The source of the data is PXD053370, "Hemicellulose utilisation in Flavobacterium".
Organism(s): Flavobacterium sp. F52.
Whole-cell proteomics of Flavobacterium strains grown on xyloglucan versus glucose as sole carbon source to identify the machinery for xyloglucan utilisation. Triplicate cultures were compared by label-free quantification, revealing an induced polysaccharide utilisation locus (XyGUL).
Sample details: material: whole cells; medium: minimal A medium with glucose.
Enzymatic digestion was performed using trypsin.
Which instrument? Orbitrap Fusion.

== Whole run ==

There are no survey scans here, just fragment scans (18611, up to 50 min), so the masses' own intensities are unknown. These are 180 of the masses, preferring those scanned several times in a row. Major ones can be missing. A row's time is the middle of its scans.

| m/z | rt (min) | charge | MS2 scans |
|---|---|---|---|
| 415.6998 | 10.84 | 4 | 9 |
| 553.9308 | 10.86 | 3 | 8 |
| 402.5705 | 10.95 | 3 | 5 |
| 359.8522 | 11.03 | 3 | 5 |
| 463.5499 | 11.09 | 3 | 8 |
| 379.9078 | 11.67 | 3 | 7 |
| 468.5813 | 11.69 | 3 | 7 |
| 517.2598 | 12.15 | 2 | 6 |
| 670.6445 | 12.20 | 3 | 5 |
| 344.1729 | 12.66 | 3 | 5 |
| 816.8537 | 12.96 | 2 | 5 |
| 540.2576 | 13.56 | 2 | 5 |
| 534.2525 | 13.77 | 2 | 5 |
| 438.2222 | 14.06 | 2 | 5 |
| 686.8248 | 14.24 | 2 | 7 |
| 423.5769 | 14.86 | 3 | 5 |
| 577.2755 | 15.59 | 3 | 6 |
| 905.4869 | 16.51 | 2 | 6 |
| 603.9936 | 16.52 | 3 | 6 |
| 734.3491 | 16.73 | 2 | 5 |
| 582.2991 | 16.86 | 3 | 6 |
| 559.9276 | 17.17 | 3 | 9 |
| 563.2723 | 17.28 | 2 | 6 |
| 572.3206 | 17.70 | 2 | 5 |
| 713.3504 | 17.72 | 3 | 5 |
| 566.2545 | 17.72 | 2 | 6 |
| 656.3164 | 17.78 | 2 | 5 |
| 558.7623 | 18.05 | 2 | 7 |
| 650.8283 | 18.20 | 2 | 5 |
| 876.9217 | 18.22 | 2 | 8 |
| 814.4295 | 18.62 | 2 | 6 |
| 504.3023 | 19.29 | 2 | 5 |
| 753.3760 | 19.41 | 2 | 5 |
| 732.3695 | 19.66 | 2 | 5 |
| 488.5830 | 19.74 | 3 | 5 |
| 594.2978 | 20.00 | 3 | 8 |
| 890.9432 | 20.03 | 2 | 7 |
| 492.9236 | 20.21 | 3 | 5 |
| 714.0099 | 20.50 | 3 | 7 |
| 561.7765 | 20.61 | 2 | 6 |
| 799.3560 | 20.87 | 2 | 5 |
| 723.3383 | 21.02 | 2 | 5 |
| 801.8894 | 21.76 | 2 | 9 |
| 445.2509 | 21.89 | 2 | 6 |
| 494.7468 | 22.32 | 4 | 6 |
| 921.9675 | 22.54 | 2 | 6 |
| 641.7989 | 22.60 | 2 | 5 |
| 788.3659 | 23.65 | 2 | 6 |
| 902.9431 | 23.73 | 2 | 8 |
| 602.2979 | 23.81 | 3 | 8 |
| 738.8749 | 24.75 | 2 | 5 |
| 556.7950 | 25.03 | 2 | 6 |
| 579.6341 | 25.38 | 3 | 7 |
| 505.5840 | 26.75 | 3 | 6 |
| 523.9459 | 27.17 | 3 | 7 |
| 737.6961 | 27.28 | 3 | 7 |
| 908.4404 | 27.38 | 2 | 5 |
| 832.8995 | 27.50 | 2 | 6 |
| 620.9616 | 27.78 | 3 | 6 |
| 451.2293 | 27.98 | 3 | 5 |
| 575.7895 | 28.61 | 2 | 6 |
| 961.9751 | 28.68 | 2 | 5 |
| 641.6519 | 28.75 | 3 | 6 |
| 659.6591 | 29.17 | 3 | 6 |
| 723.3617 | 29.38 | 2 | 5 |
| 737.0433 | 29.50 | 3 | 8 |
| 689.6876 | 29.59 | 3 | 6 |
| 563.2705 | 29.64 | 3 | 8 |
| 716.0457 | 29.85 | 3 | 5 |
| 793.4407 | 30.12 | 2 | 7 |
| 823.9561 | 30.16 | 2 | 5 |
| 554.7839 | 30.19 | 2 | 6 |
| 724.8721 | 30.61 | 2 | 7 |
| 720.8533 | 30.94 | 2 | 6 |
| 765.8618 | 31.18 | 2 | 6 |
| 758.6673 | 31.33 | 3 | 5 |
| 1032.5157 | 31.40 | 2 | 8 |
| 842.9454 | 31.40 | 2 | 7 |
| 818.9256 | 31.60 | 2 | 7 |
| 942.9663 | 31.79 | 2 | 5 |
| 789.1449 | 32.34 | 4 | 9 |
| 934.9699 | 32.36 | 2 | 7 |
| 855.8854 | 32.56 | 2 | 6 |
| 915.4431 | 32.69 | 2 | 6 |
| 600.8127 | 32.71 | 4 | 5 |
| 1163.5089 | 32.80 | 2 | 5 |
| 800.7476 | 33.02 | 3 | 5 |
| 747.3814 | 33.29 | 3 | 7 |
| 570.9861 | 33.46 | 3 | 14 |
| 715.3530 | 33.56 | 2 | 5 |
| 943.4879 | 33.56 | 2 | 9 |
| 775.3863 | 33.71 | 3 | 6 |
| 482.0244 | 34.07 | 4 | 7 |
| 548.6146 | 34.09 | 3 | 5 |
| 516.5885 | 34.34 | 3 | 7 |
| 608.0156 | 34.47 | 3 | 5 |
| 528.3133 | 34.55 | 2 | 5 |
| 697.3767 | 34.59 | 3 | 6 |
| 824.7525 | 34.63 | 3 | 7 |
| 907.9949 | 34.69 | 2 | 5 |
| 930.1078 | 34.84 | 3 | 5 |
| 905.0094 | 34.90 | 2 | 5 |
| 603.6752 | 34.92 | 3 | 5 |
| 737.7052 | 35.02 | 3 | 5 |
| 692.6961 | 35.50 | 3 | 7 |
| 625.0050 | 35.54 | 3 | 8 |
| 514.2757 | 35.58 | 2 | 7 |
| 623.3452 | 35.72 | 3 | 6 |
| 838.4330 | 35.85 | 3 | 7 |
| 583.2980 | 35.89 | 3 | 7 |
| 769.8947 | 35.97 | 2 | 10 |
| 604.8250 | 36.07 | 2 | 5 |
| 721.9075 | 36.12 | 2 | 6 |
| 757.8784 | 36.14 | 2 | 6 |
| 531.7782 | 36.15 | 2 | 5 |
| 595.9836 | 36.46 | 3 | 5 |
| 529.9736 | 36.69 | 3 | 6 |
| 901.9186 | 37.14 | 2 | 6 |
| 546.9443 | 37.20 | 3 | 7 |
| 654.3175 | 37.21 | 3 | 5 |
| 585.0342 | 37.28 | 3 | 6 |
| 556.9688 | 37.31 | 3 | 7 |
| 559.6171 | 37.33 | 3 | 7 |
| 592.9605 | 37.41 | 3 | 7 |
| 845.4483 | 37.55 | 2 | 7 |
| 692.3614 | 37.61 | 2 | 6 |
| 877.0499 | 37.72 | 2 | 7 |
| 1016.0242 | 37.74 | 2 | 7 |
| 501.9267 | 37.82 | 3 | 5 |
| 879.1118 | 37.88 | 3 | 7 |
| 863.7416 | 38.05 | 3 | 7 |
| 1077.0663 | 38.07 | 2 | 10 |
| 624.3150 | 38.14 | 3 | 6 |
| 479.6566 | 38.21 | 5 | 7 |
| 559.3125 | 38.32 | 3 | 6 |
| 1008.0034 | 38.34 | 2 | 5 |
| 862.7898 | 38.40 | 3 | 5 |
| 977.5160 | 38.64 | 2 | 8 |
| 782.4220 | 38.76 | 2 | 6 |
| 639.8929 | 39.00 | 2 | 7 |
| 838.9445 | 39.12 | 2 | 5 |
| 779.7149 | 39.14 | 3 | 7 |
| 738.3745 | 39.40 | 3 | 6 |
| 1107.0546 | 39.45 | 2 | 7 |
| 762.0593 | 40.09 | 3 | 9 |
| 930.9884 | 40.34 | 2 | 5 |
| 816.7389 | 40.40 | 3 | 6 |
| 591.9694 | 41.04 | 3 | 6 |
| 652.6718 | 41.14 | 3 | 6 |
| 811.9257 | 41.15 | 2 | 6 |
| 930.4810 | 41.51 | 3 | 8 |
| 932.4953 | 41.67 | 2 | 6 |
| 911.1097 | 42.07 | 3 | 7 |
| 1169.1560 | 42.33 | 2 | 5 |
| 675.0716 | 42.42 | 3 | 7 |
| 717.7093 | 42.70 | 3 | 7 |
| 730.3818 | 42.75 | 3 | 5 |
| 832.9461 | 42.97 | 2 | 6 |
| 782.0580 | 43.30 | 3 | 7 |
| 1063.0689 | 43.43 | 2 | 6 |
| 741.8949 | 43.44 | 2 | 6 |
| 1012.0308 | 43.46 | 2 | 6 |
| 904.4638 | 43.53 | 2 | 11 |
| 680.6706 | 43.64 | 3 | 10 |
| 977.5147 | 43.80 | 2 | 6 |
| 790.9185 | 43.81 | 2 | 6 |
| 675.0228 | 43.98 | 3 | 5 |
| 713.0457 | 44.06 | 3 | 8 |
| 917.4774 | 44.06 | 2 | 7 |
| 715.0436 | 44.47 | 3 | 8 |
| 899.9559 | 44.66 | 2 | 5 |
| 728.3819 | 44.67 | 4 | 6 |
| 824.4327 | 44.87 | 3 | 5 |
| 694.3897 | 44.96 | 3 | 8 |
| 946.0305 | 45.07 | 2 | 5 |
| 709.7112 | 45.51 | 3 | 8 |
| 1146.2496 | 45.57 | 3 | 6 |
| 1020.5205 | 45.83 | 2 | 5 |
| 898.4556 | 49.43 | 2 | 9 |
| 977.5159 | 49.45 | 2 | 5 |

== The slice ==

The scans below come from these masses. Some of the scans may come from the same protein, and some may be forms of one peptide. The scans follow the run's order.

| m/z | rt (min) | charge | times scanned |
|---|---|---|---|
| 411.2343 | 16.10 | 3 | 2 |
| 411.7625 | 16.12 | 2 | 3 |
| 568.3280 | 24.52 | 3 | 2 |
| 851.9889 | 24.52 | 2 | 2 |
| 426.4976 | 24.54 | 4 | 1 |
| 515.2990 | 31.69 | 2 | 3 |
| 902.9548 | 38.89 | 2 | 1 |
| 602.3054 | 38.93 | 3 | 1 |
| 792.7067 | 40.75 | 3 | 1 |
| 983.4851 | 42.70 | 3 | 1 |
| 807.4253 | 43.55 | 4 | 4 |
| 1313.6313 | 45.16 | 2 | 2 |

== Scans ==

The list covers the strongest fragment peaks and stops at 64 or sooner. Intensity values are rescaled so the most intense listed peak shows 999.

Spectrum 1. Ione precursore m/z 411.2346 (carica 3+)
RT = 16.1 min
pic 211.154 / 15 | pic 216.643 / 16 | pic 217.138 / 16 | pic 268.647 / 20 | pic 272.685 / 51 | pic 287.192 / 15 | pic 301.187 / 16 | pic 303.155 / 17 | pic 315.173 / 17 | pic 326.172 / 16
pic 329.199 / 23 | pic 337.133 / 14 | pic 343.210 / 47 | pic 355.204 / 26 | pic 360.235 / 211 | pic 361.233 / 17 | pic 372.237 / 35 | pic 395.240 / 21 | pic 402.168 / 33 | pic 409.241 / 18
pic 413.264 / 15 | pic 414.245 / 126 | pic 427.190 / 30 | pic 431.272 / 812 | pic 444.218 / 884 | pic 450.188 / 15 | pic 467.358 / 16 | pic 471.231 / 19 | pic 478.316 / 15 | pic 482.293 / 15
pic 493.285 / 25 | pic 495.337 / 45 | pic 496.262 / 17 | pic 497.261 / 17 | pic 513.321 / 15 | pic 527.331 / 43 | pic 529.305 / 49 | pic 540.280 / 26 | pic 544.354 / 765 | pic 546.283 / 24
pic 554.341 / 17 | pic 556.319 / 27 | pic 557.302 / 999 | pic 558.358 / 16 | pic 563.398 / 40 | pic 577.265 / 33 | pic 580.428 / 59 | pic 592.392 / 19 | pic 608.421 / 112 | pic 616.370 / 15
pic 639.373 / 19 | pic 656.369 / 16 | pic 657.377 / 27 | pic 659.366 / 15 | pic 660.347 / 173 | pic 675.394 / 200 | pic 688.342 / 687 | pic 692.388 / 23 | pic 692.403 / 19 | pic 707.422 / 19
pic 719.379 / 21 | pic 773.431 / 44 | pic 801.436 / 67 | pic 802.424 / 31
Leading candidate: RATDLMLAGKR - almost certain, 99%
Protein: Adenosylhomocysteinase (ahcY, A0ABY0L747, Flavobacterium anhuiense)
Annotation: 360.235 = y3+, 431.272 = y4+, 544.354 = y5+, 272.685 = y5++, 675.394 = y6+, 444.218 = b4+, 557.302 = b5+, 688.342 = b6+, 801.436 = b7+, 343.210 = y3-NH3+, 413.264 = y4-H2O+, 414.245 = y4-NH3+, 527.331 = y5-NH3+, 427.190 = b4-NH3+, 540.280 = b5-NH3+, 529.305 = a5+, 660.347 = a6+, 773.431 = a7+

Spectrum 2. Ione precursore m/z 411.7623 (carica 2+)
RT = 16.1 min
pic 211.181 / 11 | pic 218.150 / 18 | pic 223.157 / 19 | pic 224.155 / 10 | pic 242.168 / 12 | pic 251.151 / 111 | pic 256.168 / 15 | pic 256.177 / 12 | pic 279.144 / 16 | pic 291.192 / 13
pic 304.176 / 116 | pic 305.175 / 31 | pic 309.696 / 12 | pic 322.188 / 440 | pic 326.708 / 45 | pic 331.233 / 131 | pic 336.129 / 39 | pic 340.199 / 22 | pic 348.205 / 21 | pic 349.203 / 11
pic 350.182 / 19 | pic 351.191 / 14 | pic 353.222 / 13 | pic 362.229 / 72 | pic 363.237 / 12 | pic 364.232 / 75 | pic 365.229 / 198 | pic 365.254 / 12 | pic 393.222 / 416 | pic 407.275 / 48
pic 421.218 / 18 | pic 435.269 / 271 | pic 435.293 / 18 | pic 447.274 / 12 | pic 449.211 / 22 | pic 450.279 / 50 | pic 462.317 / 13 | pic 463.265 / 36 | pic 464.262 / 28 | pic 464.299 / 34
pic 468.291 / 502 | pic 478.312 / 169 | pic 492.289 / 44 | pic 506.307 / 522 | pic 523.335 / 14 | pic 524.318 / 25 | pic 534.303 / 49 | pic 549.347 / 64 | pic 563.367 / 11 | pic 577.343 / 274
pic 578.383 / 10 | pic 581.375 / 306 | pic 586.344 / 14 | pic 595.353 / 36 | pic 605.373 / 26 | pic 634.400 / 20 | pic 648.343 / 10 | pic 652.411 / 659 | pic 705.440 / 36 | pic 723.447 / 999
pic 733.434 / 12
Leading candidate: VAALHLAK - almost certain, 99%
Protein: Adenosylhomocysteinase (ahcY, A0ABY0L747, Flavobacterium anhuiense)
Annotation: 218.150 = y2+, 331.233 = y3+, 468.291 = y4+, 581.375 = y5+, 291.192 = y5++, 652.411 = y6+, 326.708 = y6++, 723.447 = y7+, 362.229 = y7++, 492.289 = b5+, 605.373 = b6+, 450.279 = y4-H2O+, 464.299 = a5+, 251.151 = internal LH, 322.188 = internal ALH, 364.232 = internal LHL, 393.222 = internal AALH, 435.269 = internal ALHL

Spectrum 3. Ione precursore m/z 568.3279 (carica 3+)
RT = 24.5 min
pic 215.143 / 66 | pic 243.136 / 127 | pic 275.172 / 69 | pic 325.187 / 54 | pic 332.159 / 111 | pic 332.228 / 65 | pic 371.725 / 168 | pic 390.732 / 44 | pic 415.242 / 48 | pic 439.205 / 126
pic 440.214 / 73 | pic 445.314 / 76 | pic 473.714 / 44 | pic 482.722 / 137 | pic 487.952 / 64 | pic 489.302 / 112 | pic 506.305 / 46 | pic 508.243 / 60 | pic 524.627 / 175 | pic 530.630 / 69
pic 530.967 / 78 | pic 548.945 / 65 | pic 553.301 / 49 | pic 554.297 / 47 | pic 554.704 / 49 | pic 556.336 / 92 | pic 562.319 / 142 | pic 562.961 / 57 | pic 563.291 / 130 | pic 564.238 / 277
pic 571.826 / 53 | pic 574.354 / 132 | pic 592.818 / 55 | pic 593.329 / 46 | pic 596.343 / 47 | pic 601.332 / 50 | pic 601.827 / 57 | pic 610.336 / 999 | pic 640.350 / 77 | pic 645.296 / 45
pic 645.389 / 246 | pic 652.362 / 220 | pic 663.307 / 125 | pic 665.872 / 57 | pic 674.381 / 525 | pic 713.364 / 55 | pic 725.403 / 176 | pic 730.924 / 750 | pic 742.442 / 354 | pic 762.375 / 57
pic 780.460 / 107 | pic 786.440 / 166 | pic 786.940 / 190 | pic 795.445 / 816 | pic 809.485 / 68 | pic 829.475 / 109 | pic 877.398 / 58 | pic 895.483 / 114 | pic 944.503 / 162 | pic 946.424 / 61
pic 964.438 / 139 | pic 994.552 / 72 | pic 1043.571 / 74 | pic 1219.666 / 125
Leading candidate: IEIKPQVDKYTIAGK - almost certain, 99%
Protein: Adenosylhomocysteinase (ahcY, A0ABY0L747, Flavobacterium anhuiense)
Annotation: 275.172 = y3+, 489.302 = y5+, 652.362 = y6+, 780.460 = y7+, 390.732 = y7++, 895.483 = y8+, 994.552 = y9+, 1219.666 = y11+, 610.336 = y11++, 674.381 = y12++, 730.924 = y13++, 795.445 = y14++, 530.630 = y14+++, 243.136 = b2+, 553.301 = y10-NH3++, 601.332 = y11-H2O++, 601.827 = y11-NH3++, 665.872 = y12-NH3++, 786.440 = y14-H2O++, 786.940 = y14-NH3++, 562.319 = prec-H2O+++, 325.187 = internal PQV, 440.214 = internal PQVD, 530.967 = y14+++ isotope

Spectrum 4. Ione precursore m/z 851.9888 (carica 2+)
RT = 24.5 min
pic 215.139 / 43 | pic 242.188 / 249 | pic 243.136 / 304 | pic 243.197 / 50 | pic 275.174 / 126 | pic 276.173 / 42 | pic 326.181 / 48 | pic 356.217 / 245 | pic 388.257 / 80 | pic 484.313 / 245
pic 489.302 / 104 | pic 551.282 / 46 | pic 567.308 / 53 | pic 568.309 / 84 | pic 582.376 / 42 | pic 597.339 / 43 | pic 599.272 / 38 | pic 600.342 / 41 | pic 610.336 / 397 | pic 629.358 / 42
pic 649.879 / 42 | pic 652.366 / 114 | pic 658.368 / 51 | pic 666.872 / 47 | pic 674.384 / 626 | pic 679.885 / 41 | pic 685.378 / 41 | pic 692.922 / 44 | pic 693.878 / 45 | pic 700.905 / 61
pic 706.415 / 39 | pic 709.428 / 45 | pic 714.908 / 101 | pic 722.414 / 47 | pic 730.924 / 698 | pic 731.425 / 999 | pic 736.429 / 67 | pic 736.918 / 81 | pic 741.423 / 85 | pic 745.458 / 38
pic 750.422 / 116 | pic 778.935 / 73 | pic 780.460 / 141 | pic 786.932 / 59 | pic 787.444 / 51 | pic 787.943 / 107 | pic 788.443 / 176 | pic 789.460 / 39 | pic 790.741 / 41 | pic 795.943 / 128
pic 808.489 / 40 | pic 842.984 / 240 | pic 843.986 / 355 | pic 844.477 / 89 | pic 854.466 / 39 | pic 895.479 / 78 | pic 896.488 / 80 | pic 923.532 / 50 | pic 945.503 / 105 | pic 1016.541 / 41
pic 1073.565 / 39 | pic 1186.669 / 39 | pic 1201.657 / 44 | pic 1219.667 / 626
The same neutral mass as scan 3, in a different charge state and at about the same time. Shared peaks include scan 3's y5+, y6+, y7+, y8+, y11+, y11++, y12++ and y13++.
Leading candidate: IEIKPQVDKYTIAGK - almost certain, 99%
Protein: Adenosylhomocysteinase (ahcY, A0ABY0L747, Flavobacterium anhuiense)
Annotation: 275.174 = y3+, 388.257 = y4+, 489.302 = y5+, 652.366 = y6+, 780.460 = y7+, 895.479 = y8+, 1219.667 = y11+, 610.336 = y11++, 674.384 = y12++, 730.924 = y13++, 243.136 = b2+, 356.217 = b3+, 484.313 = b4+, 709.428 = b6+, 808.489 = b7+, 923.532 = b8+, 658.368 = b11++, 714.908 = b12++, 750.422 = b13++, 778.935 = b14++, 1201.657 = y11-H2O+, 722.414 = y13-NH3++, 786.932 = y14-NH3++, 741.423 = b13-H2O++, 215.139 = a2+, 842.984 = prec-H2O++, 242.188 = internal IK, 568.309 = internal PQVDK, 731.425 = y13++ isotope, 896.488 = y8+ isotope

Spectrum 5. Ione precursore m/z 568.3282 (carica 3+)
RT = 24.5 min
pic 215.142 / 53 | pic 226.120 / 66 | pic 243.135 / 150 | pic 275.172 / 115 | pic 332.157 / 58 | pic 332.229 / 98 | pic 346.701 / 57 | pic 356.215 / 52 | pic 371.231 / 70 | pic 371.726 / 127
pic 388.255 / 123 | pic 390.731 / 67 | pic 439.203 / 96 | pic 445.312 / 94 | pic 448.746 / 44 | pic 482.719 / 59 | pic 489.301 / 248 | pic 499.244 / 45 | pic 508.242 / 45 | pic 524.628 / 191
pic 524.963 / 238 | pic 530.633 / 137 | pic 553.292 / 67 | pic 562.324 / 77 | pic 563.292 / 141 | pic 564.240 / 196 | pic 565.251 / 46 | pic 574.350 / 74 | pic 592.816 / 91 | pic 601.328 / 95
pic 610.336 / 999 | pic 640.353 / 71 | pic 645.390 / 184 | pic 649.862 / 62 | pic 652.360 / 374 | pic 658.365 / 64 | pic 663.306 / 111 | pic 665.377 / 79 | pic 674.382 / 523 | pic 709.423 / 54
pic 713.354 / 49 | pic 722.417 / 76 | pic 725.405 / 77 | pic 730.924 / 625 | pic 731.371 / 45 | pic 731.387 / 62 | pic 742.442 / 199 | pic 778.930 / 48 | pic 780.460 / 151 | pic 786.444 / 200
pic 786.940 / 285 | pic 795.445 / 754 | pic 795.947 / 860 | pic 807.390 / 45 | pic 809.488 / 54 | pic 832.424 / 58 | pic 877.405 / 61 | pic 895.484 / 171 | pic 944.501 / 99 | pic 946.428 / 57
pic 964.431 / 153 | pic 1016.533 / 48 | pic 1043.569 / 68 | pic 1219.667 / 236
The same neutral mass as scan 4, at another charge and at about the same time. The peaks in common include that scan's y5+, y6+, y7+, y8+, y11+, y11++, y12++ and y13++.
Leading candidate: IEIKPQVDKYTIAGK - almost certain, 99%
Protein: Adenosylhomocysteinase (ahcY, A0ABY0L747, Flavobacterium anhuiense)
Annotation: 275.172 = y3+, 388.255 = y4+, 489.301 = y5+, 652.360 = y6+, 780.460 = y7+, 390.731 = y7++, 895.484 = y8+, 1219.667 = y11+, 610.336 = y11++, 674.382 = y12++, 730.924 = y13++, 795.445 = y14++, 530.633 = y14+++, 243.135 = b2+, 356.215 = b3+, 709.423 = b6+, 658.365 = b11++, 778.930 = b14++, 371.231 = y4-NH3+, 553.292 = y10-NH3++, 601.328 = y11-H2O++, 665.377 = y12-H2O++, 722.417 = y13-NH3++, 786.444 = y14-H2O++, 786.940 = y14-NH3++, 346.701 = b6-NH3++, 215.142 = a2+, 562.324 = prec-H2O+++, 508.242 = internal DKYT, 731.371 = internal PQVDKY, 795.947 = y14++ isotope

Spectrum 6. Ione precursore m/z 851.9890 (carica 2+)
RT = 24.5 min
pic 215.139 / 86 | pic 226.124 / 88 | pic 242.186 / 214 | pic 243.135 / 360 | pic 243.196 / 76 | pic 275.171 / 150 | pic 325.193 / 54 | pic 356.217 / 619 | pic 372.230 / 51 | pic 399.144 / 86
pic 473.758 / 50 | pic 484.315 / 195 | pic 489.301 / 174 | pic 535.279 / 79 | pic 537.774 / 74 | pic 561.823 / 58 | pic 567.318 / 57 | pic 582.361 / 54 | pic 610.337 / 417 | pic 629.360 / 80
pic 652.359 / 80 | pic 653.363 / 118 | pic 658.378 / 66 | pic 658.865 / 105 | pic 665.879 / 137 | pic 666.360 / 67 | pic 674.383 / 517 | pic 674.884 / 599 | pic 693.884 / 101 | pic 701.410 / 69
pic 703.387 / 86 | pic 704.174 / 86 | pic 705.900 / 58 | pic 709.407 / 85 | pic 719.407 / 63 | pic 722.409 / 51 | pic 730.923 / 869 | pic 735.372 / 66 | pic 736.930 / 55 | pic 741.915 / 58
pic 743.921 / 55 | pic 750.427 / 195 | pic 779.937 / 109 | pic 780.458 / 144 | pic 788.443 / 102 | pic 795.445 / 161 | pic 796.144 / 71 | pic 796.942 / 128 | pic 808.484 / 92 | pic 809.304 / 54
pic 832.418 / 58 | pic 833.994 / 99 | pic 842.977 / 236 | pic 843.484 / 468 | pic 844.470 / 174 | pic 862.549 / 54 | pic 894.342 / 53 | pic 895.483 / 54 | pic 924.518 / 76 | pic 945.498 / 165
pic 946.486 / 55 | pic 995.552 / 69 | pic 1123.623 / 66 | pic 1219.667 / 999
Same precursor as scan 4 and at about the same time. Recurring here: that scan's y5+, y6+, y7+, y8+, y11+, y11++, y12++ and y13++.
Leading candidate: IEIKPQVDKYTIAGK - almost certain, 99%
Protein: Adenosylhomocysteinase (ahcY, A0ABY0L747, Flavobacterium anhuiense)
Annotation: 275.171 = y3+, 489.301 = y5+, 652.359 = y6+, 780.458 = y7+, 895.483 = y8+, 1219.667 = y11+, 610.337 = y11++, 674.383 = y12++, 730.923 = y13++, 795.445 = y14++, 243.135 = b2+, 356.217 = b3+, 484.315 = b4+, 808.484 = b7+, 750.427 = b13++, 665.879 = y12-NH3++, 722.409 = y13-NH3++, 705.900 = b12-H2O++, 741.915 = b13-NH3++, 215.139 = a2+, 842.977 = prec-H2O++, 843.484 = prec-NH3++, 242.186 = internal IK, 674.884 = y12++ isotope

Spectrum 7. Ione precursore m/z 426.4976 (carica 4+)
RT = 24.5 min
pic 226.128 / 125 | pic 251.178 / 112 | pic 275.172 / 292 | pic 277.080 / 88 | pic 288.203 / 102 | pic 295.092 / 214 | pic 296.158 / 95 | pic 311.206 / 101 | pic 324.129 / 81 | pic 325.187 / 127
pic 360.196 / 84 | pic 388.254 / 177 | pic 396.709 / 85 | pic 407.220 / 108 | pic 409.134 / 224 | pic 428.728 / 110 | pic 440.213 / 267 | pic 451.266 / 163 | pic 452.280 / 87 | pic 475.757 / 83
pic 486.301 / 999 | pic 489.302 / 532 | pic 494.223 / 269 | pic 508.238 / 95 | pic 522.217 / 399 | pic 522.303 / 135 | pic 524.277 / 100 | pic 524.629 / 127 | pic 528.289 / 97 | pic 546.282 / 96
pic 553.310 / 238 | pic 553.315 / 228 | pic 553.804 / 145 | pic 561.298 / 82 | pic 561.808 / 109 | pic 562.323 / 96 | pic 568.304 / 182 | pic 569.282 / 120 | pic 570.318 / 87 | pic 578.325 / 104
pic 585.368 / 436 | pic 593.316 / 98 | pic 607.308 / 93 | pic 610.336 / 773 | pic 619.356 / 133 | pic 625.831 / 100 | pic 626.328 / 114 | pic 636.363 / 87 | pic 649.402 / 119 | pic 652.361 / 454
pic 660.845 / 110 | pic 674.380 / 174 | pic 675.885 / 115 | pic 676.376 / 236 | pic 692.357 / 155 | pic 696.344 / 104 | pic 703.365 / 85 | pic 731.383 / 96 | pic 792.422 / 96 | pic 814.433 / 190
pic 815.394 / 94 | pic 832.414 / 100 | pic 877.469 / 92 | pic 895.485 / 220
The same neutral mass as scan 3, at another charge and at about the same time. The peaks in common include scan 3's y3+, y5+, y6+, y8+, y11++ and y12++.
Leading candidate: IEIKPQVDKYTIAGK - almost certain, 99%
Protein: Adenosylhomocysteinase (ahcY, A0ABY0L747, Flavobacterium anhuiense)
Annotation: 275.172 = y3+, 388.254 = y4+, 489.302 = y5+, 652.361 = y6+, 895.485 = y8+, 561.808 = y10++, 610.336 = y11++, 674.380 = y12++, 877.469 = y8-H2O+, 325.187 = internal PQV, 440.213 = internal PQVD, 508.238 = internal DKYT, 568.304 = internal PQVDK

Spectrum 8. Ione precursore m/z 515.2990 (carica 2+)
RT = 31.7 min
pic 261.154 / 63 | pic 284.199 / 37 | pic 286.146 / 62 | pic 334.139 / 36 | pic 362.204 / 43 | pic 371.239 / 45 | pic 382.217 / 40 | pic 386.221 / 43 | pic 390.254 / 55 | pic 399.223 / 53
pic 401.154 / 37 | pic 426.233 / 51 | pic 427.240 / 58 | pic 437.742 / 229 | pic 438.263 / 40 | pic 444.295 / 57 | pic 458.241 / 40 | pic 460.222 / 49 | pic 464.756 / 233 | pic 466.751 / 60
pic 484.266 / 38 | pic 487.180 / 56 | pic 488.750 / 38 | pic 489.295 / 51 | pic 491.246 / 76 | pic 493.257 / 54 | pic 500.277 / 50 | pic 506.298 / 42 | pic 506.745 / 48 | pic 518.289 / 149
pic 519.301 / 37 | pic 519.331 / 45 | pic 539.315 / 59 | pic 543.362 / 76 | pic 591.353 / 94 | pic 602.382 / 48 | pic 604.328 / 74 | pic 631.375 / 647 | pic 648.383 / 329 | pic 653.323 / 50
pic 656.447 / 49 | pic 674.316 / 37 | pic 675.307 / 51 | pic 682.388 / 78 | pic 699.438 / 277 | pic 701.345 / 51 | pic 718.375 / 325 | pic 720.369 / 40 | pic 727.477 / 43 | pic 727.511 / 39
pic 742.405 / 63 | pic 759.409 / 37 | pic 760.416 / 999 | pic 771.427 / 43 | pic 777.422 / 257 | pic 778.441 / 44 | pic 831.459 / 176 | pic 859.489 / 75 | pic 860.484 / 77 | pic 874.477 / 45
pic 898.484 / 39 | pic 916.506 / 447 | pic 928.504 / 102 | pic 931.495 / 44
Leading candidate: LGVELETLR - almost certain, 99%
Protein: Adenosylhomocysteinase (ahcY, A0ABY0L747, Flavobacterium anhuiense)
Annotation: 518.289 = y4+, 631.375 = y5+, 760.416 = y6+, 859.489 = y7+, 916.506 = y8+, 399.223 = b4+, 742.405 = b7+, 371.239 = y3-H2O+, 500.277 = y4-H2O+, 898.484 = y8-H2O+, 506.298 = prec-H2O++, 860.484 = y7+ isotope

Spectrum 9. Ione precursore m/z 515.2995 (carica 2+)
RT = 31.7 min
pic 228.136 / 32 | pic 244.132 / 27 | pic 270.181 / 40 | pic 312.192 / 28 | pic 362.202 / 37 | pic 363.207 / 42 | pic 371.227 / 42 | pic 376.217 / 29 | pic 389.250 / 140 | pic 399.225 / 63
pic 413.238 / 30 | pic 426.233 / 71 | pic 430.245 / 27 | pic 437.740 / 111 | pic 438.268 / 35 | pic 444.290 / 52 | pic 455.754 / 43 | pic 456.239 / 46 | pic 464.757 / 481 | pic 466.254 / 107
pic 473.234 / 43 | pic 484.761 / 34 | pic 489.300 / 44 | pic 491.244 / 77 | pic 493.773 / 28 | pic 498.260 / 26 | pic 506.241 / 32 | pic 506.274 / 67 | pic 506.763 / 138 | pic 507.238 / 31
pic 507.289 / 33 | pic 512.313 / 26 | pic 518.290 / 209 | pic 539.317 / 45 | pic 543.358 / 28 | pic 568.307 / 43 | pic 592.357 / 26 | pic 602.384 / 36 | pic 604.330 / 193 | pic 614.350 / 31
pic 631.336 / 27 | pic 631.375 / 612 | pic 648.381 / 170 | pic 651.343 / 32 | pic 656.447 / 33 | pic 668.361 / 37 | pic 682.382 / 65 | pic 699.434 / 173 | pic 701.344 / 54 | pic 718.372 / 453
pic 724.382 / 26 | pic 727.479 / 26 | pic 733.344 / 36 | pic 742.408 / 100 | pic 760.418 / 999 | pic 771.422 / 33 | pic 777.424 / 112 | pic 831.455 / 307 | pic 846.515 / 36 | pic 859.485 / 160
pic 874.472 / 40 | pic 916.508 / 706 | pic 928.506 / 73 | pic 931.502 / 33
The same precursor as scan 8 and at about the same time. The peaks in common include scan 8's b4+, b7+, y4+, y5+, y6+, y7+ and y8+.
Leading candidate: LGVELETLR - almost certain, 99%
Protein: Adenosylhomocysteinase (ahcY, A0ABY0L747, Flavobacterium anhuiense)
Annotation: 389.250 = y3+, 518.290 = y4+, 631.375 = y5+, 760.418 = y6+, 859.485 = y7+, 430.245 = y7++, 916.508 = y8+, 270.181 = b3+, 399.225 = b4+, 512.313 = b5+, 742.408 = b7+, 614.350 = y5-NH3+, 724.382 = b7-H2O+, 371.227 = a4+

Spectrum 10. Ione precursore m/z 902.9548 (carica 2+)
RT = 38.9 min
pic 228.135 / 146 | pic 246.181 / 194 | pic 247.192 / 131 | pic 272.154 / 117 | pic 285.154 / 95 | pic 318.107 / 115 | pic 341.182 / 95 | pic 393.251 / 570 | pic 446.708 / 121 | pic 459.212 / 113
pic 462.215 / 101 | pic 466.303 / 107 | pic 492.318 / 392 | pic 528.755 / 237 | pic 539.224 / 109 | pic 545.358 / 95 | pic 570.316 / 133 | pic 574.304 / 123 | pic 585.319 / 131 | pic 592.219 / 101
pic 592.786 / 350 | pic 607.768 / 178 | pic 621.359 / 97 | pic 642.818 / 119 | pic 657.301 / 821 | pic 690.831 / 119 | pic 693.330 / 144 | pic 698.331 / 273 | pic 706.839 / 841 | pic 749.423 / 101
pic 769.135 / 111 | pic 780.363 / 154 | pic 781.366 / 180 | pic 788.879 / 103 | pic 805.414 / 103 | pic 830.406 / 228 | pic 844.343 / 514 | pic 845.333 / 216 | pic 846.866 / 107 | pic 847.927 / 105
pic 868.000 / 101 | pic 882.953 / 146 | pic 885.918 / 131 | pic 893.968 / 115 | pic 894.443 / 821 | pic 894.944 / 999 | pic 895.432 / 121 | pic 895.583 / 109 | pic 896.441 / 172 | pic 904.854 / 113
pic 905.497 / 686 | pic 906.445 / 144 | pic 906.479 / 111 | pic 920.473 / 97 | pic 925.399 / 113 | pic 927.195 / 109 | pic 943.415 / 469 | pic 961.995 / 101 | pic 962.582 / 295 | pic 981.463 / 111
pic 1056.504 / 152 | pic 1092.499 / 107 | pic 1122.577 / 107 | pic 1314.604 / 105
Leading candidate: NREEAEDVLQEVFVK - almost certain, 99%
Annotation: 246.181 = y2+, 393.251 = y3+, 492.318 = y4+, 621.359 = y5+, 749.423 = y6+, 844.343 = b7+, 943.415 = b8+, 1056.504 = b9+, 528.755 = b9++, 592.786 = b10++, 657.301 = b11++, 706.839 = b12++, 780.363 = b13++, 925.399 = b8-H2O+, 698.331 = b12-NH3++, 893.968 = prec-H2O++, 894.443 = prec-NH3++, 894.944 = prec-NH3++ isotope

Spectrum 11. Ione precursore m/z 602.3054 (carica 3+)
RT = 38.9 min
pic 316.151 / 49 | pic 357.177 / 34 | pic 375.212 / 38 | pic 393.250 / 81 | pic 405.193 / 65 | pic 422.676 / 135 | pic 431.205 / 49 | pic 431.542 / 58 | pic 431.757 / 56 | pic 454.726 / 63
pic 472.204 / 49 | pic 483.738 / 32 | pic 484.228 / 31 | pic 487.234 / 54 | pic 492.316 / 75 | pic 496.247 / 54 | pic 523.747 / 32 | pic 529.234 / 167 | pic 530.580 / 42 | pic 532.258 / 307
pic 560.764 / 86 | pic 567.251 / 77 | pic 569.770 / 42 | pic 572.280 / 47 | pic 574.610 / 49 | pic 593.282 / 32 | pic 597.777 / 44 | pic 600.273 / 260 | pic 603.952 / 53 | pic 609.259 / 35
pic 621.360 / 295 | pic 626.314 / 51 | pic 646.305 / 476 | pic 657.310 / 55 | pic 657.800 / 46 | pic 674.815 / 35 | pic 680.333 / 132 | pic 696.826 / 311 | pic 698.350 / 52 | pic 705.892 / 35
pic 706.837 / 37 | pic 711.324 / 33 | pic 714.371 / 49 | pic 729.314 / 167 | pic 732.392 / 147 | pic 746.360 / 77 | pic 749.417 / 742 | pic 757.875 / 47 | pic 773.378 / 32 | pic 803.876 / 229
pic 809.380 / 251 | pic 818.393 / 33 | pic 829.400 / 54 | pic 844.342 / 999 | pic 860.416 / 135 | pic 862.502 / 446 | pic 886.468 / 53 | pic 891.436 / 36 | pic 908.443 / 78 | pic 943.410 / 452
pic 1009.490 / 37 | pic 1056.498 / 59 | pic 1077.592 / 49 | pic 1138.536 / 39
Same neutral mass as scan 10, in a different charge state and at about the same time. The peaks in common include scan 10's b8+, b9+, b11++, b12++, y3+, y4+, y5+ and y6+.
Leading candidate: NREEAEDVLQEVFVK - almost certain, 99%
Annotation: 393.250 = y3+, 492.316 = y4+, 621.360 = y5+, 749.417 = y6+, 375.212 = y6++, 862.502 = y7+, 431.757 = y7++, 529.234 = b4+, 600.273 = b5+, 729.314 = b6+, 844.342 = b7+, 422.676 = b7++, 943.410 = b8+, 472.204 = b8++, 1056.498 = b9+, 657.310 = b11++, 706.837 = b12++, 732.392 = y6-NH3+, 572.280 = a5+, 357.177 = internal QEV

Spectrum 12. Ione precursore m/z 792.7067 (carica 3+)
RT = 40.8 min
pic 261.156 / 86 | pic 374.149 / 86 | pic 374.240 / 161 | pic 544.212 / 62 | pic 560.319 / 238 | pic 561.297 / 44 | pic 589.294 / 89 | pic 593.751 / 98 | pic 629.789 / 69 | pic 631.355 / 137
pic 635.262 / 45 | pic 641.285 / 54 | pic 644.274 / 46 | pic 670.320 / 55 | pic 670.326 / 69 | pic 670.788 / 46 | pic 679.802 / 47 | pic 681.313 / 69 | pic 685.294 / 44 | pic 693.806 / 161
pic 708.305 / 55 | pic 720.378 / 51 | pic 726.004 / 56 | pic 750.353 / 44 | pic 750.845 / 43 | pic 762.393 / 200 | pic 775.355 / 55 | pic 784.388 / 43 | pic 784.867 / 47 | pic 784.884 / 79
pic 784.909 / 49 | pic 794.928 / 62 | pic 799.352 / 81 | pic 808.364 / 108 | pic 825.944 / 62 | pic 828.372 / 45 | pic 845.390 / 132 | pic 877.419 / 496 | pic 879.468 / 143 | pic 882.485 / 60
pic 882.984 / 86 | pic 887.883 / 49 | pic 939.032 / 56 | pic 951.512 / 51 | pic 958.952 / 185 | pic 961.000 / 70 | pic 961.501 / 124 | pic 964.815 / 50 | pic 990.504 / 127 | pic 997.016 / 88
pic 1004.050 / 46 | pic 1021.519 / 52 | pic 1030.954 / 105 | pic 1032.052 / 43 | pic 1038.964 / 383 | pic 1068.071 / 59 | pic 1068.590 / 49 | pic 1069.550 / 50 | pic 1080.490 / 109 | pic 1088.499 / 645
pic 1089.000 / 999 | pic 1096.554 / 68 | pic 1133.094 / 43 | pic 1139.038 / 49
Leading candidate: TVVC[Carbamidomethyl]NIGHFDNEIDMAWLNK - almost certain, 99%
Protein: Adenosylhomocysteinase (ahcY, A0ABY0L747, Flavobacterium anhuiense)
Annotation: 261.156 = y2+, 374.240 = y3+, 560.319 = y4+, 631.355 = y5+, 762.393 = y6+, 877.419 = y7+, 990.504 = y8+, 845.390 = y14++, 958.952 = y16++, 1038.964 = y17++, 1088.499 = y18++, 726.004 = y18+++, 693.806 = b12++, 750.353 = b13++, 808.364 = y13-NH3++, 670.326 = b6-NH3+, 685.294 = b12-NH3++, 799.352 = b14-NH3++, 374.149 = internal VC[Carbamidomethyl]N, 1089.000 = y18++ isotope

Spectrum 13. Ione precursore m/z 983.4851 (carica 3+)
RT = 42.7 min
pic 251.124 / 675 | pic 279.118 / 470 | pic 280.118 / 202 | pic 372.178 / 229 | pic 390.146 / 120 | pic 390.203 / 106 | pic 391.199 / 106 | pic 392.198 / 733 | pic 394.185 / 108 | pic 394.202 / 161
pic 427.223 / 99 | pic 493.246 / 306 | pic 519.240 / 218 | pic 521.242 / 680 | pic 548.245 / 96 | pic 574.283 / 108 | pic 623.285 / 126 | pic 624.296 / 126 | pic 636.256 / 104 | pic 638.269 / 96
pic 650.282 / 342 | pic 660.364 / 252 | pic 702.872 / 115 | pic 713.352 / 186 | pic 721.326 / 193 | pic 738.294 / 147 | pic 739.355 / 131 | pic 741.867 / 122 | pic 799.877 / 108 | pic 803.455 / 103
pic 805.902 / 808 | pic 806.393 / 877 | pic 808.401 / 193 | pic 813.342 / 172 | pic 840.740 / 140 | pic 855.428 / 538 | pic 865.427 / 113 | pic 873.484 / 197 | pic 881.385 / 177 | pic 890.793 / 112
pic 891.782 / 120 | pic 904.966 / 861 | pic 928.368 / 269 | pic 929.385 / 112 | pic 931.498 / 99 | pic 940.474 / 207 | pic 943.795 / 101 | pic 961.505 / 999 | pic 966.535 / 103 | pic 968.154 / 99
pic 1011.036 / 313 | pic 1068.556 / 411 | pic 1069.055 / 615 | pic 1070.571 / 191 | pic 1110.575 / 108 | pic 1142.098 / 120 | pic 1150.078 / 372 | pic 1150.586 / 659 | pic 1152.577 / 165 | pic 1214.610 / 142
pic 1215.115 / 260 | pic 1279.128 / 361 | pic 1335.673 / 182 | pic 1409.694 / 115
Leading candidate: MFLEEYDVIVVGAGHAGSEAAAAAANLGSK - highly likely, 90%
Protein: tRNA uridine 5-carboxymethylaminomethyl modification enzyme MnmG (mnmG, A0AAC9CYW8, Flavobacterium anhuiense)
Annotation: 660.364 = y7+, 873.484 = y10+, 713.352 = y16++, 741.867 = y17++, 805.902 = y19++, 855.428 = y20++, 904.966 = y21++, 961.505 = y22++, 1011.036 = y23++, 1068.556 = y24++, 1150.078 = y25++, 1214.610 = y26++, 1279.128 = y27++, 1335.673 = y28++, 279.118 = b2+, 392.198 = b3+, 521.242 = b4+, 650.282 = b5+, 813.342 = b6+, 928.368 = b7+, 251.124 = a2+, 493.246 = a4+, 372.178 = internal LEE, 390.203 = internal FLE, 519.240 = internal FLEE, 1069.055 = y24++ isotope, 1150.586 = y25++ isotope, 1215.115 = y26++ isotope

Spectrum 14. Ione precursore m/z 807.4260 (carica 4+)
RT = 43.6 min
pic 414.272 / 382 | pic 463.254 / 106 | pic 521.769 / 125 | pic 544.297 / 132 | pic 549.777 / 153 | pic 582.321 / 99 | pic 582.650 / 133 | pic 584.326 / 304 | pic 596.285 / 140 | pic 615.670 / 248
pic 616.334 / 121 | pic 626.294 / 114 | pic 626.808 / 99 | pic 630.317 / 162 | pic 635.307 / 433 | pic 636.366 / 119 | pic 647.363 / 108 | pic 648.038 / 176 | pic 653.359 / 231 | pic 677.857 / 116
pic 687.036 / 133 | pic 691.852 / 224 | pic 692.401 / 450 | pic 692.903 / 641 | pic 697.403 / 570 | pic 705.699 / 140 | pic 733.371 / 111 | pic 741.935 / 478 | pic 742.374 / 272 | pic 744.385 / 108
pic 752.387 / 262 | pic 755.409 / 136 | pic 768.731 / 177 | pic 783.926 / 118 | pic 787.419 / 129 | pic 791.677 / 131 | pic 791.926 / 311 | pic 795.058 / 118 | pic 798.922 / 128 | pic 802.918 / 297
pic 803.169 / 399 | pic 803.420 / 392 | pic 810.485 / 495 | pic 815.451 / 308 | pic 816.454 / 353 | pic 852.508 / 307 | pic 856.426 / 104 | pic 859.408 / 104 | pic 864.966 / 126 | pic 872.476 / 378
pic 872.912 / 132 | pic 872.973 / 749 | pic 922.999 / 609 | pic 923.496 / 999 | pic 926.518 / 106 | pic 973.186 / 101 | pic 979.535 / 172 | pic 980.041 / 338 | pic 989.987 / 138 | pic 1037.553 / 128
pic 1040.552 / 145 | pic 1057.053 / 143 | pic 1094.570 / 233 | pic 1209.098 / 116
Leading candidate: KPLNMILDDGGDLTNMVIDRYPELVPGIK - highly likely, 90%
Protein: Adenosylhomocysteinase (ahcY, A0ABY0L747, Flavobacterium anhuiense)
Annotation: 414.272 = y4+, 852.508 = y8+, 815.451 = y14++, 872.476 = y15++, 922.999 = y16++, 615.670 = y16+++, 979.535 = y17++, 653.359 = y17+++, 1209.098 = y22++, 584.326 = b5+, 697.403 = b6+, 810.485 = b7+, 463.254 = b8++, 1040.552 = b9+, 635.307 = b12++, 691.852 = b13++, 742.374 = b14++, 1057.053 = y19-NH3++, 626.294 = b12-H2O++, 626.808 = b12-NH3++, 733.371 = b14-H2O++, 802.918 = prec-H2O++++, 803.169 = prec-NH3++++, 803.420 = prec-NH3++++ isotope, 872.973 = y15++ isotope, 923.496 = y16++ isotope, 980.041 = y17++ isotope

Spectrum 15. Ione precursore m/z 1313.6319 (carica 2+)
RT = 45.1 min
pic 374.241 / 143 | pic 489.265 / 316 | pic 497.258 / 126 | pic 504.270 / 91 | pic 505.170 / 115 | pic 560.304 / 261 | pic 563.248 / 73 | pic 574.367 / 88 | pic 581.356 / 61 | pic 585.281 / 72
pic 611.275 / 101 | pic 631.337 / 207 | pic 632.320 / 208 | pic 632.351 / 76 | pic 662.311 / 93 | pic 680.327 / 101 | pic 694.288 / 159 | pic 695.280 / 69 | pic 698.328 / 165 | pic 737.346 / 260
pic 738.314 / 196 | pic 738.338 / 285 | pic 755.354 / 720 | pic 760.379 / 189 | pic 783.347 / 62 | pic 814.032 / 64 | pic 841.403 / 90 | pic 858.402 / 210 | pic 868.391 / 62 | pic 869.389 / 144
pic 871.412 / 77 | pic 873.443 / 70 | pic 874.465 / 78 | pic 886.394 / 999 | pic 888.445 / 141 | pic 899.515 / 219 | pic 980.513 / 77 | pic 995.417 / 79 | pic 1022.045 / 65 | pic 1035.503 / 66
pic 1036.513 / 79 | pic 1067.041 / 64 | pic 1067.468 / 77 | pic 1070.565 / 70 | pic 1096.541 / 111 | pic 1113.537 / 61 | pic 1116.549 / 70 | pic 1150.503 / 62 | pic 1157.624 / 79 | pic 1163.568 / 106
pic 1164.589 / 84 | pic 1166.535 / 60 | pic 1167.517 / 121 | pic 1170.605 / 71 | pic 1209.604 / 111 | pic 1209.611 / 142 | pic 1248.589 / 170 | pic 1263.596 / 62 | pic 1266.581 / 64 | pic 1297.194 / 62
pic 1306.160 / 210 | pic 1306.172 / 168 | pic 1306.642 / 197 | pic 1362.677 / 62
Leading candidate: none found

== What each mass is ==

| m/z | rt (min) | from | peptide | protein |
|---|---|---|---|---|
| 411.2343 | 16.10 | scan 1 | RATDLMLAGKR | ahcY |
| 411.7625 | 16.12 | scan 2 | VAALHLAK | ahcY |
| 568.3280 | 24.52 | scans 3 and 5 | IEIKPQVDKYTIAGK | ahcY |
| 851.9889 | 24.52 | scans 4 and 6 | IEIKPQVDKYTIAGK | ahcY |
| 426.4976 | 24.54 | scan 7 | IEIKPQVDKYTIAGK | ahcY |
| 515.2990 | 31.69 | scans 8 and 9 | LGVELETLR | ahcY |
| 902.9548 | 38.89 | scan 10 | NREEAEDVLQEVFVK | - |
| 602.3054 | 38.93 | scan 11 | NREEAEDVLQEVFVK | - |
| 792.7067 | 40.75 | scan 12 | TVVC[Carbamidomethyl]NIGHFDNEIDMAWLNK | ahcY |
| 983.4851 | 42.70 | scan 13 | MFLEEYDVIVVGAGHAGSEAAAAAANLGSK | mnmG |
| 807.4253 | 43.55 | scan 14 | KPLNMILDDGGDLTNMVIDRYPELVPGIK | ahcY |
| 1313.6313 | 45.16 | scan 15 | no label | - |

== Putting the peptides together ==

- Scans 1, 2, 3, 4, 5, 6, 7, 8, 9, 12 and 14: 6 peptides of Adenosylhomocysteinase (ahcY, A0ABY0L747, Flavobacterium anhuiense). These scans cover residues 129-157, 211-221, 300-319, 326-340 and 400-416 of its 438 residues.